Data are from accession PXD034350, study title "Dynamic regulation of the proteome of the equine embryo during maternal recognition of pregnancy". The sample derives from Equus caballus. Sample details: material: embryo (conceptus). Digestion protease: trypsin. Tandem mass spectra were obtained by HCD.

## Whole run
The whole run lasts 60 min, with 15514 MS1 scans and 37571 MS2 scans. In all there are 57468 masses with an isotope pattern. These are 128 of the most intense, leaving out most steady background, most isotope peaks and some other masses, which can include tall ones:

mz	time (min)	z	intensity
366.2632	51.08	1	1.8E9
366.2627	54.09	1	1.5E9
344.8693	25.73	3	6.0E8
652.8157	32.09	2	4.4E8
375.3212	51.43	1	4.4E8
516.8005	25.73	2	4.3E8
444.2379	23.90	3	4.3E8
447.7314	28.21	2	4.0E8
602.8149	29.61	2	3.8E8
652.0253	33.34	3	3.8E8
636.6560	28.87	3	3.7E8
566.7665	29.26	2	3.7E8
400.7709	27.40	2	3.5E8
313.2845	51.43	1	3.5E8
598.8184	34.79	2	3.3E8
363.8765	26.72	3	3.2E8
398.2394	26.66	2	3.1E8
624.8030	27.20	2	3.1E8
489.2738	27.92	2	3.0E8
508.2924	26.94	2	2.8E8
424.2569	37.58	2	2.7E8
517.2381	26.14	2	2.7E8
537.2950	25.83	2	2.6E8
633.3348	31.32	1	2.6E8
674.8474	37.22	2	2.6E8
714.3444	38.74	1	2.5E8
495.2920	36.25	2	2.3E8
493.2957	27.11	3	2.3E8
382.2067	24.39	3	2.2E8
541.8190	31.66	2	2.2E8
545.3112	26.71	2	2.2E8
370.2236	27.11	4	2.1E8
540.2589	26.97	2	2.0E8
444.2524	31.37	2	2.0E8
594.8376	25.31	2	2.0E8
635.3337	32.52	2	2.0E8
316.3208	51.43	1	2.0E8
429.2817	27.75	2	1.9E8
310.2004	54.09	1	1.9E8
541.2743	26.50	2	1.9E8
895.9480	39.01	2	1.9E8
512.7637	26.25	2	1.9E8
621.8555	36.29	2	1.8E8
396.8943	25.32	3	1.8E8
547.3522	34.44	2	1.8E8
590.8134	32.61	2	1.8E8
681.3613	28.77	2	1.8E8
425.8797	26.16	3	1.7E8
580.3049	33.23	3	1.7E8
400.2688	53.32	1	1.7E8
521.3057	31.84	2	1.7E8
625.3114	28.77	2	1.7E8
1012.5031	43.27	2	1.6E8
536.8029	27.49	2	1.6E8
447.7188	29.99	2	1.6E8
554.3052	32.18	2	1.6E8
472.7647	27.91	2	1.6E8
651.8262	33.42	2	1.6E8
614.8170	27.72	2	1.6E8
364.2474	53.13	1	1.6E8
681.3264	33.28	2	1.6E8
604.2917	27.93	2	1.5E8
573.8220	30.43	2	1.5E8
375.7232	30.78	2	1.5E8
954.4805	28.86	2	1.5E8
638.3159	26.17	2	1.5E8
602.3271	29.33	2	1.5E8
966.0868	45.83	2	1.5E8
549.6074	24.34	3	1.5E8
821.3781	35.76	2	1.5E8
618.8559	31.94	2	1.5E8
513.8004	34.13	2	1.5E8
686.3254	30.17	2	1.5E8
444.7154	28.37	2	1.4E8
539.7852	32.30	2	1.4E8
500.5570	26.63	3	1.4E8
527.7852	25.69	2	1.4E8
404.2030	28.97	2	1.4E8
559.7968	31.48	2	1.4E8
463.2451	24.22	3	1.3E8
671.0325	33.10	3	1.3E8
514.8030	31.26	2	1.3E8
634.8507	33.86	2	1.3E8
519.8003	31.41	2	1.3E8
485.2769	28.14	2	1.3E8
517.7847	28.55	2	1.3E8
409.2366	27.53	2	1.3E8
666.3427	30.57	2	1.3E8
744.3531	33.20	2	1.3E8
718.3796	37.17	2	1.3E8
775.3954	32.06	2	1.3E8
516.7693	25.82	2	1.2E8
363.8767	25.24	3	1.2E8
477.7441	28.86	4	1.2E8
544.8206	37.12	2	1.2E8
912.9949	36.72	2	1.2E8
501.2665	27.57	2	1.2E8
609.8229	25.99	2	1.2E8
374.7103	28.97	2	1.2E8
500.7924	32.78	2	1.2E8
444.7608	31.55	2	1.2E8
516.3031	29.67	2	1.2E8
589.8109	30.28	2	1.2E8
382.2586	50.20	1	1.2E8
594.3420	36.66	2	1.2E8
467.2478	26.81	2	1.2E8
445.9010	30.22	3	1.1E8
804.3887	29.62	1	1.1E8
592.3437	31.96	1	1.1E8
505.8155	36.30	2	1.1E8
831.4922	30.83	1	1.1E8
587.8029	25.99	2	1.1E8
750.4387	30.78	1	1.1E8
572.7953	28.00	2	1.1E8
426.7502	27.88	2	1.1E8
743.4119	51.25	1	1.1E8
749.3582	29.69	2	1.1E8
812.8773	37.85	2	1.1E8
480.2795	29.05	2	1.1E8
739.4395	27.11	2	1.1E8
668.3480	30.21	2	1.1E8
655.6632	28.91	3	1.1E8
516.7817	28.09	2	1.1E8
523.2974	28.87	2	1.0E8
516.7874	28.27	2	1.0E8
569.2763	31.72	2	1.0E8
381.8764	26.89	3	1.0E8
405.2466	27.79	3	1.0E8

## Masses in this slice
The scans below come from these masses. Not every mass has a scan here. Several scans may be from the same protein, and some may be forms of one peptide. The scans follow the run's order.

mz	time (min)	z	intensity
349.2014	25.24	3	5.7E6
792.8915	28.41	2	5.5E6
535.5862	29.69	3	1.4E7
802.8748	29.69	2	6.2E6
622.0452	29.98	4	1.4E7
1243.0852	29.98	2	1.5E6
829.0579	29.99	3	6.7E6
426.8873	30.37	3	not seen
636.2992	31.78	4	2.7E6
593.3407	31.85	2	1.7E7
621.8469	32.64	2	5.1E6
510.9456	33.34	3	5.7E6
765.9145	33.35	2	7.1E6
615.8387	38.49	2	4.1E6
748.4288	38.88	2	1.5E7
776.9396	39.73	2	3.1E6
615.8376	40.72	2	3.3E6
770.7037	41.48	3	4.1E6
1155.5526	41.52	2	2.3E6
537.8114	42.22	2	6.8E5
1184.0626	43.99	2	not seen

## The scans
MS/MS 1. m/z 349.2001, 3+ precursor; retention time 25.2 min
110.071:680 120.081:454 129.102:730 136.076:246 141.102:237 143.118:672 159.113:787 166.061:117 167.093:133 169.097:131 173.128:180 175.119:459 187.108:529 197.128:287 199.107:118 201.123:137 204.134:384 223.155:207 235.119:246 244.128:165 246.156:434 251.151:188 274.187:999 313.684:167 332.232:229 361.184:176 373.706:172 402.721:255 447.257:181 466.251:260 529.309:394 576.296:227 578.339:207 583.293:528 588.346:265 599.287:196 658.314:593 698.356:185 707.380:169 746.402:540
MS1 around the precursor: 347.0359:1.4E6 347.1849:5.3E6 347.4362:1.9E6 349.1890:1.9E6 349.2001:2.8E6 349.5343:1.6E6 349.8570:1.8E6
Explained peaks: y(6) 746.402, y(1)-NH3 187.108, y(1) 204.134, y(2) 332.232, y(4) 576.296, y(3) 447.257, a(2) 173.128, y(6)^2 373.706, b(2) 201.123
Ranked matches:
  LSVGLEDKK(+57.02) (30%)
  LSVGLEDK(+57.02)K (5%)
The fragments leave the site open.
Source protein: Cystathionine gamma-lyase (CTH, A0A9L0R180), if the peptide is right

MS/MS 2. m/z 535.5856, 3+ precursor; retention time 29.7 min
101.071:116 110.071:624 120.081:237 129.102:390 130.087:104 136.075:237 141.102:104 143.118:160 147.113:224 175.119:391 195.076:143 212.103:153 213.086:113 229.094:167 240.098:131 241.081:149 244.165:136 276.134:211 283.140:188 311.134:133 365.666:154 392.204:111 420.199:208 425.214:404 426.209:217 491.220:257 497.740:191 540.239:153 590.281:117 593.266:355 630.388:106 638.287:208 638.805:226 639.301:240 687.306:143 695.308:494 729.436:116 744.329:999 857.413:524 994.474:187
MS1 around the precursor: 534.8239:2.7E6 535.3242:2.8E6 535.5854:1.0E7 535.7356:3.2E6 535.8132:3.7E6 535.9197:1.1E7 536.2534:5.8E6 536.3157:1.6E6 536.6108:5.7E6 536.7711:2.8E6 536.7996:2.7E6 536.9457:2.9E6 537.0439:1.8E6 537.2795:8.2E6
Explained peaks: y(6) 744.329, Imm-H 110.071, y(7) 857.413, y(3) 425.214, y(1) 175.119, b(6)-H2O 593.266, y(11)^2 M+1 639.301, Imm-F 120.081, Imm-Y 136.075, y(11)^2 638.805, y(11)^3 426.209, internal-PGQH 420.199, y(8)^2 497.740, internal-PGQ 283.140, y(8) 994.474, b(7)-H2O^2 365.666, y(4) 540.239, b(2)-NH3 241.081, y(5) 687.306, b(3)-H2O 311.134, b(2)-H2O 240.098, y(10)^2 590.281, a(1) 101.071
Ranked matches:
  QEAPGQHLGFDYSR (99%)
Source protein: Cystathionine gamma-lyase (CTH, A0A9L0R180)

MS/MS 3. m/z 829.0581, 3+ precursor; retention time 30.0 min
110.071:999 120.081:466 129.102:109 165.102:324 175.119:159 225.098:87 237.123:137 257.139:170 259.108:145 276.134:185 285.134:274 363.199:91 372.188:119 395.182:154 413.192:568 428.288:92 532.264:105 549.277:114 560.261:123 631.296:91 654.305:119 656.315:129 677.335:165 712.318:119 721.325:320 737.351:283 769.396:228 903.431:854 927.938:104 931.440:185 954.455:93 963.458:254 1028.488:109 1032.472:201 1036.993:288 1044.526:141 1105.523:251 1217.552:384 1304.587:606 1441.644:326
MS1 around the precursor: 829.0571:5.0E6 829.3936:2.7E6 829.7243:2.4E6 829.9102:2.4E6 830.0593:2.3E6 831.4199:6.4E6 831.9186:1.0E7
Explained peaks: Imm-H 110.071, y(7) 903.431, y(11) 1304.587, b(3) 413.192, Imm-F 120.081, y(10) 1217.552, y(12) 1441.644, y(12)^2 721.325, y(18)^2 1036.993, y(19)^3 737.351, internal-HF 285.134, y(17)^2 963.458, y(19)^2 1105.523, y(8) 1032.472, b(8) 931.440, b(2) 276.134, internal-HF-CO 257.139, y(5) 677.335, y(1) 175.119, b(3)-H2O 395.182, b(2)-NH3 259.108, b(9) 1044.526, b(4) 560.261, y(12)-H2O^2 712.318, internal-ATQA 372.188, y(4) 549.277, y(18)-NH3^2 1028.488, a(4) 532.264, y(16)^2 927.938, y(17)-H2O^2 954.455, y(3) 363.199, b(5) 631.296, internal-HS 225.098
Ranked matches:
  FQHFATQAIHSGQEPEQWTSR (99%)
Source protein: Cystathionine gamma-lyase (CTH, A0A9L0R180)

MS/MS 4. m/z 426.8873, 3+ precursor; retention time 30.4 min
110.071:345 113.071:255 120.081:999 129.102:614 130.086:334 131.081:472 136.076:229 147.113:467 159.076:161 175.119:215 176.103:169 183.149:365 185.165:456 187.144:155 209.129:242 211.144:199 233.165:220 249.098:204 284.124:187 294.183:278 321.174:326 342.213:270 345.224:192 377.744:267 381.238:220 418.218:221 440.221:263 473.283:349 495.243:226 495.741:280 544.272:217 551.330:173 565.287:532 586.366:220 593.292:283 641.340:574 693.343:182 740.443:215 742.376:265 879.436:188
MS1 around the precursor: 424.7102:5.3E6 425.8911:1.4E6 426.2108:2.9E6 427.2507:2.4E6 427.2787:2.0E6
Explained peaks: Imm-F 120.081, y(1)-H2O 129.102, a(2) 131.081, y(1) 147.113, Imm-H 110.071, y(1)-NH3 130.086, y(8)-NH3^2 495.741, y(2) 294.183, y(6) 742.376, y(7)^2 440.221, y(8)-H2O^2 495.243, y(7) 879.436, b(2) 159.076
Ranked matches:
  GTLQHAETFFK (99%)
Source protein: Cystathionine gamma-lyase (CTH, A0A9L0R180)
Looks chimeric with: LGPLQVAR, 2+, precursor 427.27. Ions: y(1) 175.119, y(3) 345.224, y(4) 473.283, y(5) 586.366, y(7) 740.443

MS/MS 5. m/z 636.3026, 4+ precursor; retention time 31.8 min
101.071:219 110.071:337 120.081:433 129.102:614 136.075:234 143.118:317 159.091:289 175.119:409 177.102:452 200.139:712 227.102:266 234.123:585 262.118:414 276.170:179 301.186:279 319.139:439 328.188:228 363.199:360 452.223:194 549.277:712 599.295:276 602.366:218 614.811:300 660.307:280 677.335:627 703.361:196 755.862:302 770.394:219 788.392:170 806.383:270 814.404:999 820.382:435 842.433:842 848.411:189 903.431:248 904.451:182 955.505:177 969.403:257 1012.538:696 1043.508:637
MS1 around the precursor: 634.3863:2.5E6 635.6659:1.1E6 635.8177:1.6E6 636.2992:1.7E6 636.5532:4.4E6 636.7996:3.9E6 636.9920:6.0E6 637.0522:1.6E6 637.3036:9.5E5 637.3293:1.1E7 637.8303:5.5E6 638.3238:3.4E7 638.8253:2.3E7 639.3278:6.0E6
Explained peaks: y(4) 549.277, y(5) 677.335, b(14)^2 820.382, Imm-F 120.081, y(1) 175.119, y(3) 363.199, Imm-H 110.071, b(13)^2 755.862, Imm-W 159.091, y(5)-NH3 660.307, y(6) 806.383, y(7) 903.431, Imm-Q 101.071, y(7)^2 452.223
Ranked matches:
  FQH(+57.02)FATQAIHSGQEPEQWTSR (10%)
  FQHFATQAIH(+57.02)SGQEPEQWTSR (10%)
  (+57.02)-FQHFATQAIHSGQEPEQWTSR (10%)
The fragments leave the site open.
Source protein: Cystathionine gamma-lyase (CTH, A0A9L0R180), if the peptide is right

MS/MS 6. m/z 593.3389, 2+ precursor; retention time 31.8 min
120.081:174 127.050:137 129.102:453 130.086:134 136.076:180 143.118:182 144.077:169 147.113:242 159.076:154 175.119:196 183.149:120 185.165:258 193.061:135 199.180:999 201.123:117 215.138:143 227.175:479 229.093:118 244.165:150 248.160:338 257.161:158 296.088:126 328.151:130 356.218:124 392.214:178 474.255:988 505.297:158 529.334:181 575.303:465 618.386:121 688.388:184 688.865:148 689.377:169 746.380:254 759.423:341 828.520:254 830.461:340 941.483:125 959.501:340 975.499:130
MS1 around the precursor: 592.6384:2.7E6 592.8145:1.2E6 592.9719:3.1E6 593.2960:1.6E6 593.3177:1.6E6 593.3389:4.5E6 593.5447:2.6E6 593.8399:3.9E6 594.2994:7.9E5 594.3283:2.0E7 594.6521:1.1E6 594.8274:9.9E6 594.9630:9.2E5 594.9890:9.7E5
Explained peaks: a(2) 199.180, y(4) 474.255, b(2) 227.175, y(5) 575.303, y(1)-H2O 129.102, y(7) 759.423, y(9) 959.501, y(8) 830.461, y(2) 248.160, y(1) 147.113, y(6) 688.388, internal-IT 215.138, y(1)-NH3 130.086, internal-TPE 328.151, b(3) 356.218
Ranked matches:
  LLEAAITPETK (99%)
Source protein: Cystathionine gamma-lyase (CTH, A0A9L0R180)

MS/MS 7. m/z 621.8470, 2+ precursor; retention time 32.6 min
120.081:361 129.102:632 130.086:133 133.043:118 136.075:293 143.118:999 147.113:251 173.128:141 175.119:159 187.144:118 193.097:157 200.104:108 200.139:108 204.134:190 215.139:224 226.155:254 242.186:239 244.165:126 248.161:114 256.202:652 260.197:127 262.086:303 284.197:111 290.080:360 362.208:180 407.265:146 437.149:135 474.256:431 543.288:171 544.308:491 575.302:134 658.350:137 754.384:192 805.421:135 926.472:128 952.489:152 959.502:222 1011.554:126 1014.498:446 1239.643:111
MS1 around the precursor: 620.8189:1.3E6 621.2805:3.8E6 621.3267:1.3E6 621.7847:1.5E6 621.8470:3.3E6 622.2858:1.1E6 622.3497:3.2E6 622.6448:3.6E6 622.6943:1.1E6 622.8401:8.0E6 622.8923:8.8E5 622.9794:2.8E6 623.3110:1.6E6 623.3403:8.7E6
Relative to scan 6, the neutral mass is about 57.02 Da heavier. Shared peaks include that scan's y(1), y(2), y(4), y(5) and y(9). Moved by the same mass: scan 6's b(2) to 284.197.
Explained peaks: a(1) 143.118, a(2) 256.202, y(1)-H2O 129.102, y(4) 474.256, y(1) 147.113, y(9) 959.502, y(5) 575.302, y(1)-NH3 130.086, y(2) 248.161, b(2) 284.197
Ranked matches:
  (+57.02)-LLEAAITPETK (75%)
Source protein: Cystathionine gamma-lyase (CTH, A0A9L0R180), if the peptide is right

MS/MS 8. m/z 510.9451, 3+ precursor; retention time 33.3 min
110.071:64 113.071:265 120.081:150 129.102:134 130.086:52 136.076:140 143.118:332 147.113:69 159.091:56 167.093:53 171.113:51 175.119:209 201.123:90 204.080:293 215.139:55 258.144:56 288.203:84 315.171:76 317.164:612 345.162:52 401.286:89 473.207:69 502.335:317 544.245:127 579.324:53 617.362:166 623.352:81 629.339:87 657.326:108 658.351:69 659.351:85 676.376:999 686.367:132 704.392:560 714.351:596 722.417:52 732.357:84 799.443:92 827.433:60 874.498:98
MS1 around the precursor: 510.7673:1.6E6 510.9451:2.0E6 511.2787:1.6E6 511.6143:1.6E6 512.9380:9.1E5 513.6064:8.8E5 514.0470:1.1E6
Explained peaks: b(7) 714.351, y(6) 704.392, y(4) 502.335, y(1) 175.119, y(5) 617.362, b(5) 544.245, b(6) 657.326, y(8) 874.498, a(8) 799.443, y(3) 401.286, a(6) 629.339, y(2) 288.203, b(4) 473.207, b(8) 827.433, internal-GIS 258.144
Ranked matches:
  SNRDALGISDTLIR (99%)
Source protein: Cystathionine gamma-lyase (CTH, A0A9L0R180)

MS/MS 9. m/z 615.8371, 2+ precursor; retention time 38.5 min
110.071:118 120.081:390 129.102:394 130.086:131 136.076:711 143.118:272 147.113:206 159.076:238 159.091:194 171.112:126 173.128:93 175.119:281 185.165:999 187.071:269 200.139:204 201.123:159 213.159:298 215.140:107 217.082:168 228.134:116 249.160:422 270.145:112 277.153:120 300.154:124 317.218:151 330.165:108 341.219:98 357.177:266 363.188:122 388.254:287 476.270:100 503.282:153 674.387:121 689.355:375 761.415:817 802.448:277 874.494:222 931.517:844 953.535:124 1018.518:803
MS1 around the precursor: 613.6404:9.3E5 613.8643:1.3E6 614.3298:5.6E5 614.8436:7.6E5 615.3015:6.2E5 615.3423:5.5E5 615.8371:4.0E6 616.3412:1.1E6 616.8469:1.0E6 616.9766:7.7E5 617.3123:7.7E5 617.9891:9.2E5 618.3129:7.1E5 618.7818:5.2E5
Explained peaks: a(2) 185.165, y(9) 1018.518, y(1)-H2O 129.102, y(6) 689.355, b(2) 213.159, y(4) 388.254, y(7) 802.448, internal-DAGI 357.177, y(1) 147.113, Imm-W 159.091, y(5) 503.282, y(3) 317.218, y(1)-NH3 130.086, internal-SEL 330.165
Ranked matches:
  LVSELWDAGIK (90%)
Source protein: Histidine--tRNA ligase, cytoplasmic (HARS1, F6ZCG4)

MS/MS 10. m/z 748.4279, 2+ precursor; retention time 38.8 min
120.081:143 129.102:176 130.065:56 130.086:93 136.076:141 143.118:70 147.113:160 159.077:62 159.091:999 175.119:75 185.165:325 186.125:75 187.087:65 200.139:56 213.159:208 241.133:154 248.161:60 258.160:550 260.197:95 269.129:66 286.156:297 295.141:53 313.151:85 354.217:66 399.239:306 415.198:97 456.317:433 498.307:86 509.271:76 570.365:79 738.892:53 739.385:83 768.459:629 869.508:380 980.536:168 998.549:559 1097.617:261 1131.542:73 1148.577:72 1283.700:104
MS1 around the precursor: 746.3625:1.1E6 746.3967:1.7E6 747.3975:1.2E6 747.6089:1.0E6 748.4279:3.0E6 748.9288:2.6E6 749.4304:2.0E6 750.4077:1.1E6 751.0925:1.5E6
Explained peaks: Imm-W 159.091, y(7) 768.459, y(9) 998.549, internal-VW-CO 258.160, y(4) 456.317, y(8) 869.508, a(2) 185.165, b(3) 399.239, internal-VW 286.156, y(10) 1097.617, b(2) 213.159, y(1)-H2O 129.102, y(9)-H2O 980.536, y(1) 147.113, y(11) 1283.700, internal-WVE 415.198, y(2) 260.197, y(1)-NH3 130.086, b(4) 498.307, internal-PTN 313.151, y(5) 570.365, internal-PTNPV 509.271, internal-PTN-H2O 295.141
Ranked matches:
  LVWVETPTNPVLK (99%)
Source protein: Cystathionine gamma-lyase (CTH, A0A9L0R180)

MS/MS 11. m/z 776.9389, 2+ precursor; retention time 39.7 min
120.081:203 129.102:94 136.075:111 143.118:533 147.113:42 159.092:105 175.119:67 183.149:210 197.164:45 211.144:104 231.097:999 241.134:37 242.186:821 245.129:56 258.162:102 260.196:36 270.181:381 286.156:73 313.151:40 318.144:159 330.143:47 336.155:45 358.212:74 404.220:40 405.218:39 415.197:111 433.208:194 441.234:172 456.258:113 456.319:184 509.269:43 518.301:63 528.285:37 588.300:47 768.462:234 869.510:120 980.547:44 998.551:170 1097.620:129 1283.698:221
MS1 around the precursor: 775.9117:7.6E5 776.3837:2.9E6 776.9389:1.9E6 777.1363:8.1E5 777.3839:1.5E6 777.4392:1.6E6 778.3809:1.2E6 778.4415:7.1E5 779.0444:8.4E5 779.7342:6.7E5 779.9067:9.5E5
Against scan 10, the neutral mass is about 57.02 Da heavier. The peaks in common include scan 10's y(1), y(2), y(4), y(7), y(8), y(9), y(10) and y(11). Moved by the same mass: that scan's b(2) to 270.181, b(3) to 456.258.
Explained peaks: internal-ET 231.097, a(2) 242.186, a(1) 143.118, b(2) 270.181, y(7) 768.462, y(11) 1283.698, y(4) 456.319, y(9) 998.551, y(10) 1097.620, y(8) 869.510, b(3) 456.258, internal-WVE 415.197, Imm-W 159.092, y(1)-H2O 129.102, internal-VW 286.156, y(9)-H2O 980.547, internal-PTNPV 509.269, y(1) 147.113, internal-PTN 313.151, y(2) 260.196
Ranked matches:
  (+57.02)-LVWVETPTNPVLK (65%)
Source protein: Cystathionine gamma-lyase (CTH, A0A9L0R180), if the peptide is right

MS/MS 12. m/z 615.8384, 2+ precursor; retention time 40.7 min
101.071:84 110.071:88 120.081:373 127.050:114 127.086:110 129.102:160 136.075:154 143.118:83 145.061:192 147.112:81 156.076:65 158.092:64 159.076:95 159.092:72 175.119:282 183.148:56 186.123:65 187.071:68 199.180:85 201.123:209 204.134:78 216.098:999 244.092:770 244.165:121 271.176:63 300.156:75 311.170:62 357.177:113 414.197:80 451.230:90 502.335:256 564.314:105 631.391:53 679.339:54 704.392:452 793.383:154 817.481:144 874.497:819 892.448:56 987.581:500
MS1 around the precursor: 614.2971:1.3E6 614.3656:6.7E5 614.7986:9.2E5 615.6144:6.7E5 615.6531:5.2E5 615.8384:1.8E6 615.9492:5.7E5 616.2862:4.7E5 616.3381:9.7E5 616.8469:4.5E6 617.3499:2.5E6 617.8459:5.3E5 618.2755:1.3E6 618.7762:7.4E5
Explained peaks: a(2) 216.098, y(8) 874.497, b(2) 244.092, y(9) 987.581, y(6) 704.392, y(1) 175.119, y(4) 502.335, internal-IS 201.123, a(1) 145.061, y(7) 817.481, b(3) 357.177, b(4) 414.197, y(1)-NH3 158.092, y(2)-NH3 271.176
Ranked matches:
  (+57.02)-DALGISDTLIR (45%)
  D(+57.02)ALGISDTLIR (30%)
The fragments leave the site open.
Source protein: Cystathionine gamma-lyase (CTH, A0A9L0R180), if the peptide is right

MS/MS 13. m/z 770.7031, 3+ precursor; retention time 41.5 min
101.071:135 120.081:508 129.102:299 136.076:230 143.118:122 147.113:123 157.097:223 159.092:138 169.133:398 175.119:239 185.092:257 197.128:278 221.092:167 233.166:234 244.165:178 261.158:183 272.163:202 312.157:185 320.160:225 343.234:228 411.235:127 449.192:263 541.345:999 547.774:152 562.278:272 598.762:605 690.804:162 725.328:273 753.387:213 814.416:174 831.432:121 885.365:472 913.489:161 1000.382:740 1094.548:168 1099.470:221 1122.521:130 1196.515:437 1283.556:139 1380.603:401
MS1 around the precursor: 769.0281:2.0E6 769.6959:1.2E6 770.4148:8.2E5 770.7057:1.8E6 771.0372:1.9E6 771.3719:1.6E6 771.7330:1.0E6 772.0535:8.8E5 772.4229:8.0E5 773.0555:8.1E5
Explained peaks: y(7) 1000.382, y(9)^2 598.762, Imm-F 120.081, y(6) 885.365, y(9) 1196.515, y(11) 1380.603, internal-VP-CO 169.133, internal-VP 197.128, y(5) 725.328, y(4) 562.278, y(3) 449.192, internal-PS 185.092, y(1) 175.119, a(2) 233.166, Imm-Y 136.076, internal-PS-CO 157.097, y(8) 1099.470, internal-PVD 312.157, b(2) 261.158, b(8)-NH3 814.416, y(11)^2 690.804, b(9)-NH3 913.489, y(10) 1283.556, Imm-Q 101.071, b(8) 831.432
Ranked matches:
  FLQNSLGAVPSPVDC(+57.02)YLC(+57.02)NR (99%)
Source protein: Cystathionine gamma-lyase (CTH, A0A9L0R180)

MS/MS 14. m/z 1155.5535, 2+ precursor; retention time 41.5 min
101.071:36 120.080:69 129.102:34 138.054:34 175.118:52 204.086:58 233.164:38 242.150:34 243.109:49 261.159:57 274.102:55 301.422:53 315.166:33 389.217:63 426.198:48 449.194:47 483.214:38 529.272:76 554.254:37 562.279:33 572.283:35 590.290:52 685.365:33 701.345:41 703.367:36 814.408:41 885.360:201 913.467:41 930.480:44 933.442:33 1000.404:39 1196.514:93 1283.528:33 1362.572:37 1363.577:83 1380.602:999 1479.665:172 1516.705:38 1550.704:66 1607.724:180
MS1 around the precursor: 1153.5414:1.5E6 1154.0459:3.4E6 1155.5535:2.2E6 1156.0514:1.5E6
The same neutral mass as scan 13, at another charge and at about the same time. Recurring here: that scan's b(2), y(1), y(3), y(4), y(6), y(9) and y(11).
Explained peaks: y(11) 1380.602, y(6) 885.360, y(14) 1607.724, y(12) 1479.665, y(9) 1196.514, y(11)-NH3 1363.577, Imm-F 120.080, y(13) 1550.704, b(3) 389.217, b(2) 261.159, b(5) 590.290, y(1) 175.118, internal-QN 243.109, y(3) 449.194, b(9)-NH3 913.467, b(8)-NH3 814.408, a(2) 233.164, Imm-Q 101.071, b(5)-H2O 572.283, internal-LQ 242.150, y(4) 562.279, b(6)-H2O 685.365, internal-NSL 315.166
Ranked matches:
  FLQNSLGAVPSPVDC(+57.02)YLC(+57.02)NR (99%)
Source protein: Cystathionine gamma-lyase (CTH, A0A9L0R180)

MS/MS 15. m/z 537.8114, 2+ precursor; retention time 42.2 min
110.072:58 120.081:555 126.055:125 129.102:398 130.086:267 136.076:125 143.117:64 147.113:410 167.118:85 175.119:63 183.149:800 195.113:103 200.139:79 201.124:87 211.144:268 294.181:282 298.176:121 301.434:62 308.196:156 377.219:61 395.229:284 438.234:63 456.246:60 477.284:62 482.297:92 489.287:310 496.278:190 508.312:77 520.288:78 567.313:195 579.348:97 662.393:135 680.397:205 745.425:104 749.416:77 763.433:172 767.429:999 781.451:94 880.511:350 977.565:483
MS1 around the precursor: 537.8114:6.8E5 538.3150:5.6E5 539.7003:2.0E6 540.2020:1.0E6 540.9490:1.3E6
Explained peaks: y(7) 767.429, internal-PI-CO 183.149, Imm-F 120.081, y(9) 977.565, y(1) 147.113, y(1)-H2O 129.102, y(8) 880.511, y(9)^2 489.287, b(4) 395.229, y(2) 294.181, internal-PI 211.144, y(1)-NH3 130.086, b(7) 680.397, y(5) 567.313, y(4) 496.278, b(8)-H2O 763.433, b(3) 308.196, b(7)-H2O 662.393, internal-PIS 298.176, b(2) 195.113, b(6) 579.348, b(8) 781.451, internal-PISLA 482.297, internal-IS 201.124, a(2) 167.118, y(7)-H2O 749.416, b(5) 508.312, b(4)-H2O 377.219
Ranked matches:
  PPISLATTFK (99%)
Source protein: Cystathionine gamma-lyase (CTH, A0A9L0R180)

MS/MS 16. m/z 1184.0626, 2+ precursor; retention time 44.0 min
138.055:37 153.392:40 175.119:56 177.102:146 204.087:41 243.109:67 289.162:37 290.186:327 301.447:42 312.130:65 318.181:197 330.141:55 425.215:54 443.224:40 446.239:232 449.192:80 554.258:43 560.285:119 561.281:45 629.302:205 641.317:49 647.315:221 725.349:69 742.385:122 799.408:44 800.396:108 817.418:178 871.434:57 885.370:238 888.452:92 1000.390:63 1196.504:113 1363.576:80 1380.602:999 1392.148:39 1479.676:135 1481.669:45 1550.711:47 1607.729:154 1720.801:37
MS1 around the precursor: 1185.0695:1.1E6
Compared with scan 14, this peptide measures about 57.02 Da heavier. Shared peaks include scan 14's y(1), y(3), y(6), y(9), y(11), y(12), y(13) and y(14). Shifted by that mass: that scan's b(2) to 318.181, b(3) to 446.239, b(5) to 647.315.
Explained peaks: y(11) 1380.602, a(2) 290.186, y(6) 885.370, b(3) 446.239, b(5) 647.315, b(5)-H2O 629.302, b(2) 318.181, b(7) 817.418, y(14) 1607.729, a(1) 177.102, y(12) 1479.676, b(6)-H2O 742.385, b(4) 560.285, y(9) 1196.504, b(7)-NH3 800.396, b(8) 888.452, y(11)-NH3 1363.576, y(3) 449.192, y(5) 725.349, internal-QN 243.109, internal-QNS-H2O 312.130, y(7) 1000.390, b(8)-NH3 871.434, y(1) 175.119, internal-QNS 330.141, y(13) 1550.711, b(7)-H2O 799.408, internal-LQNS 443.224, y(2) 289.162, y(15) 1720.801
Ranked matches:
  (+57.02)-FLQNSLGAVPSPVDC(+57.02)YLC(+57.02)NR (65%)
Source protein: Cystathionine gamma-lyase (CTH, A0A9L0R180), if the peptide is right

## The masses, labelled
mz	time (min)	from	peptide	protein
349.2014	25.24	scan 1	LSVGLEDKK(+57.02) (only a guess)	CTH, if the peptide is right
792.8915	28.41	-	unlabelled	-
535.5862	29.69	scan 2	QEAPGQHLGFDYSR	CTH
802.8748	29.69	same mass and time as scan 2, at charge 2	QEAPGQHLGFDYSR	CTH
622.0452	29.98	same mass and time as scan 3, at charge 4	FQHFATQAIHSGQEPEQWTSR	CTH
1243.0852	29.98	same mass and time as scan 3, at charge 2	FQHFATQAIHSGQEPEQWTSR	CTH
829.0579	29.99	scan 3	FQHFATQAIHSGQEPEQWTSR	CTH
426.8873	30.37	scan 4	GTLQHAETFFK	CTH
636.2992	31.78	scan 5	FQH(+57.02)FATQAIHSGQEPEQWTSR (only a guess)	CTH, if the peptide is right
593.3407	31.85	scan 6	LLEAAITPETK	CTH
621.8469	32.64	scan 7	(+57.02)-LLEAAITPETK (uncertain)	CTH, if the peptide is right
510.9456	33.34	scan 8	SNRDALGISDTLIR	CTH
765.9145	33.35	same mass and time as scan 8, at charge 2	SNRDALGISDTLIR	CTH
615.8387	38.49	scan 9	LVSELWDAGIK	HARS1
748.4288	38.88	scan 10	LVWVETPTNPVLK	CTH
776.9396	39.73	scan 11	(+57.02)-LVWVETPTNPVLK (uncertain)	CTH, if the peptide is right
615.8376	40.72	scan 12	(+57.02)-DALGISDTLIR (only a guess)	CTH, if the peptide is right
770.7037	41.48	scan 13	FLQNSLGAVPSPVDC(+57.02)YLC(+57.02)NR	CTH
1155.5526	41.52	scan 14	FLQNSLGAVPSPVDC(+57.02)YLC(+57.02)NR	CTH
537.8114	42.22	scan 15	PPISLATTFK	CTH
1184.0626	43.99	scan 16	(+57.02)-FLQNSLGAVPSPVDC(+57.02)YLC(+57.02)NR (uncertain)	CTH, if the peptide is right

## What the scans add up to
- Scans 2, 3, 4, 6, 8, 10, 13, 14 and 15: 8 peptides of Cystathionine gamma-lyase (CTH, A0A9L0R180). These scans cover residues 42-62, 66-89, 169-192, 265-284, 347-357 and 389-402 of its 432 residues. Scans 1, 5, 7, 11, 12 and 16 may belong here too.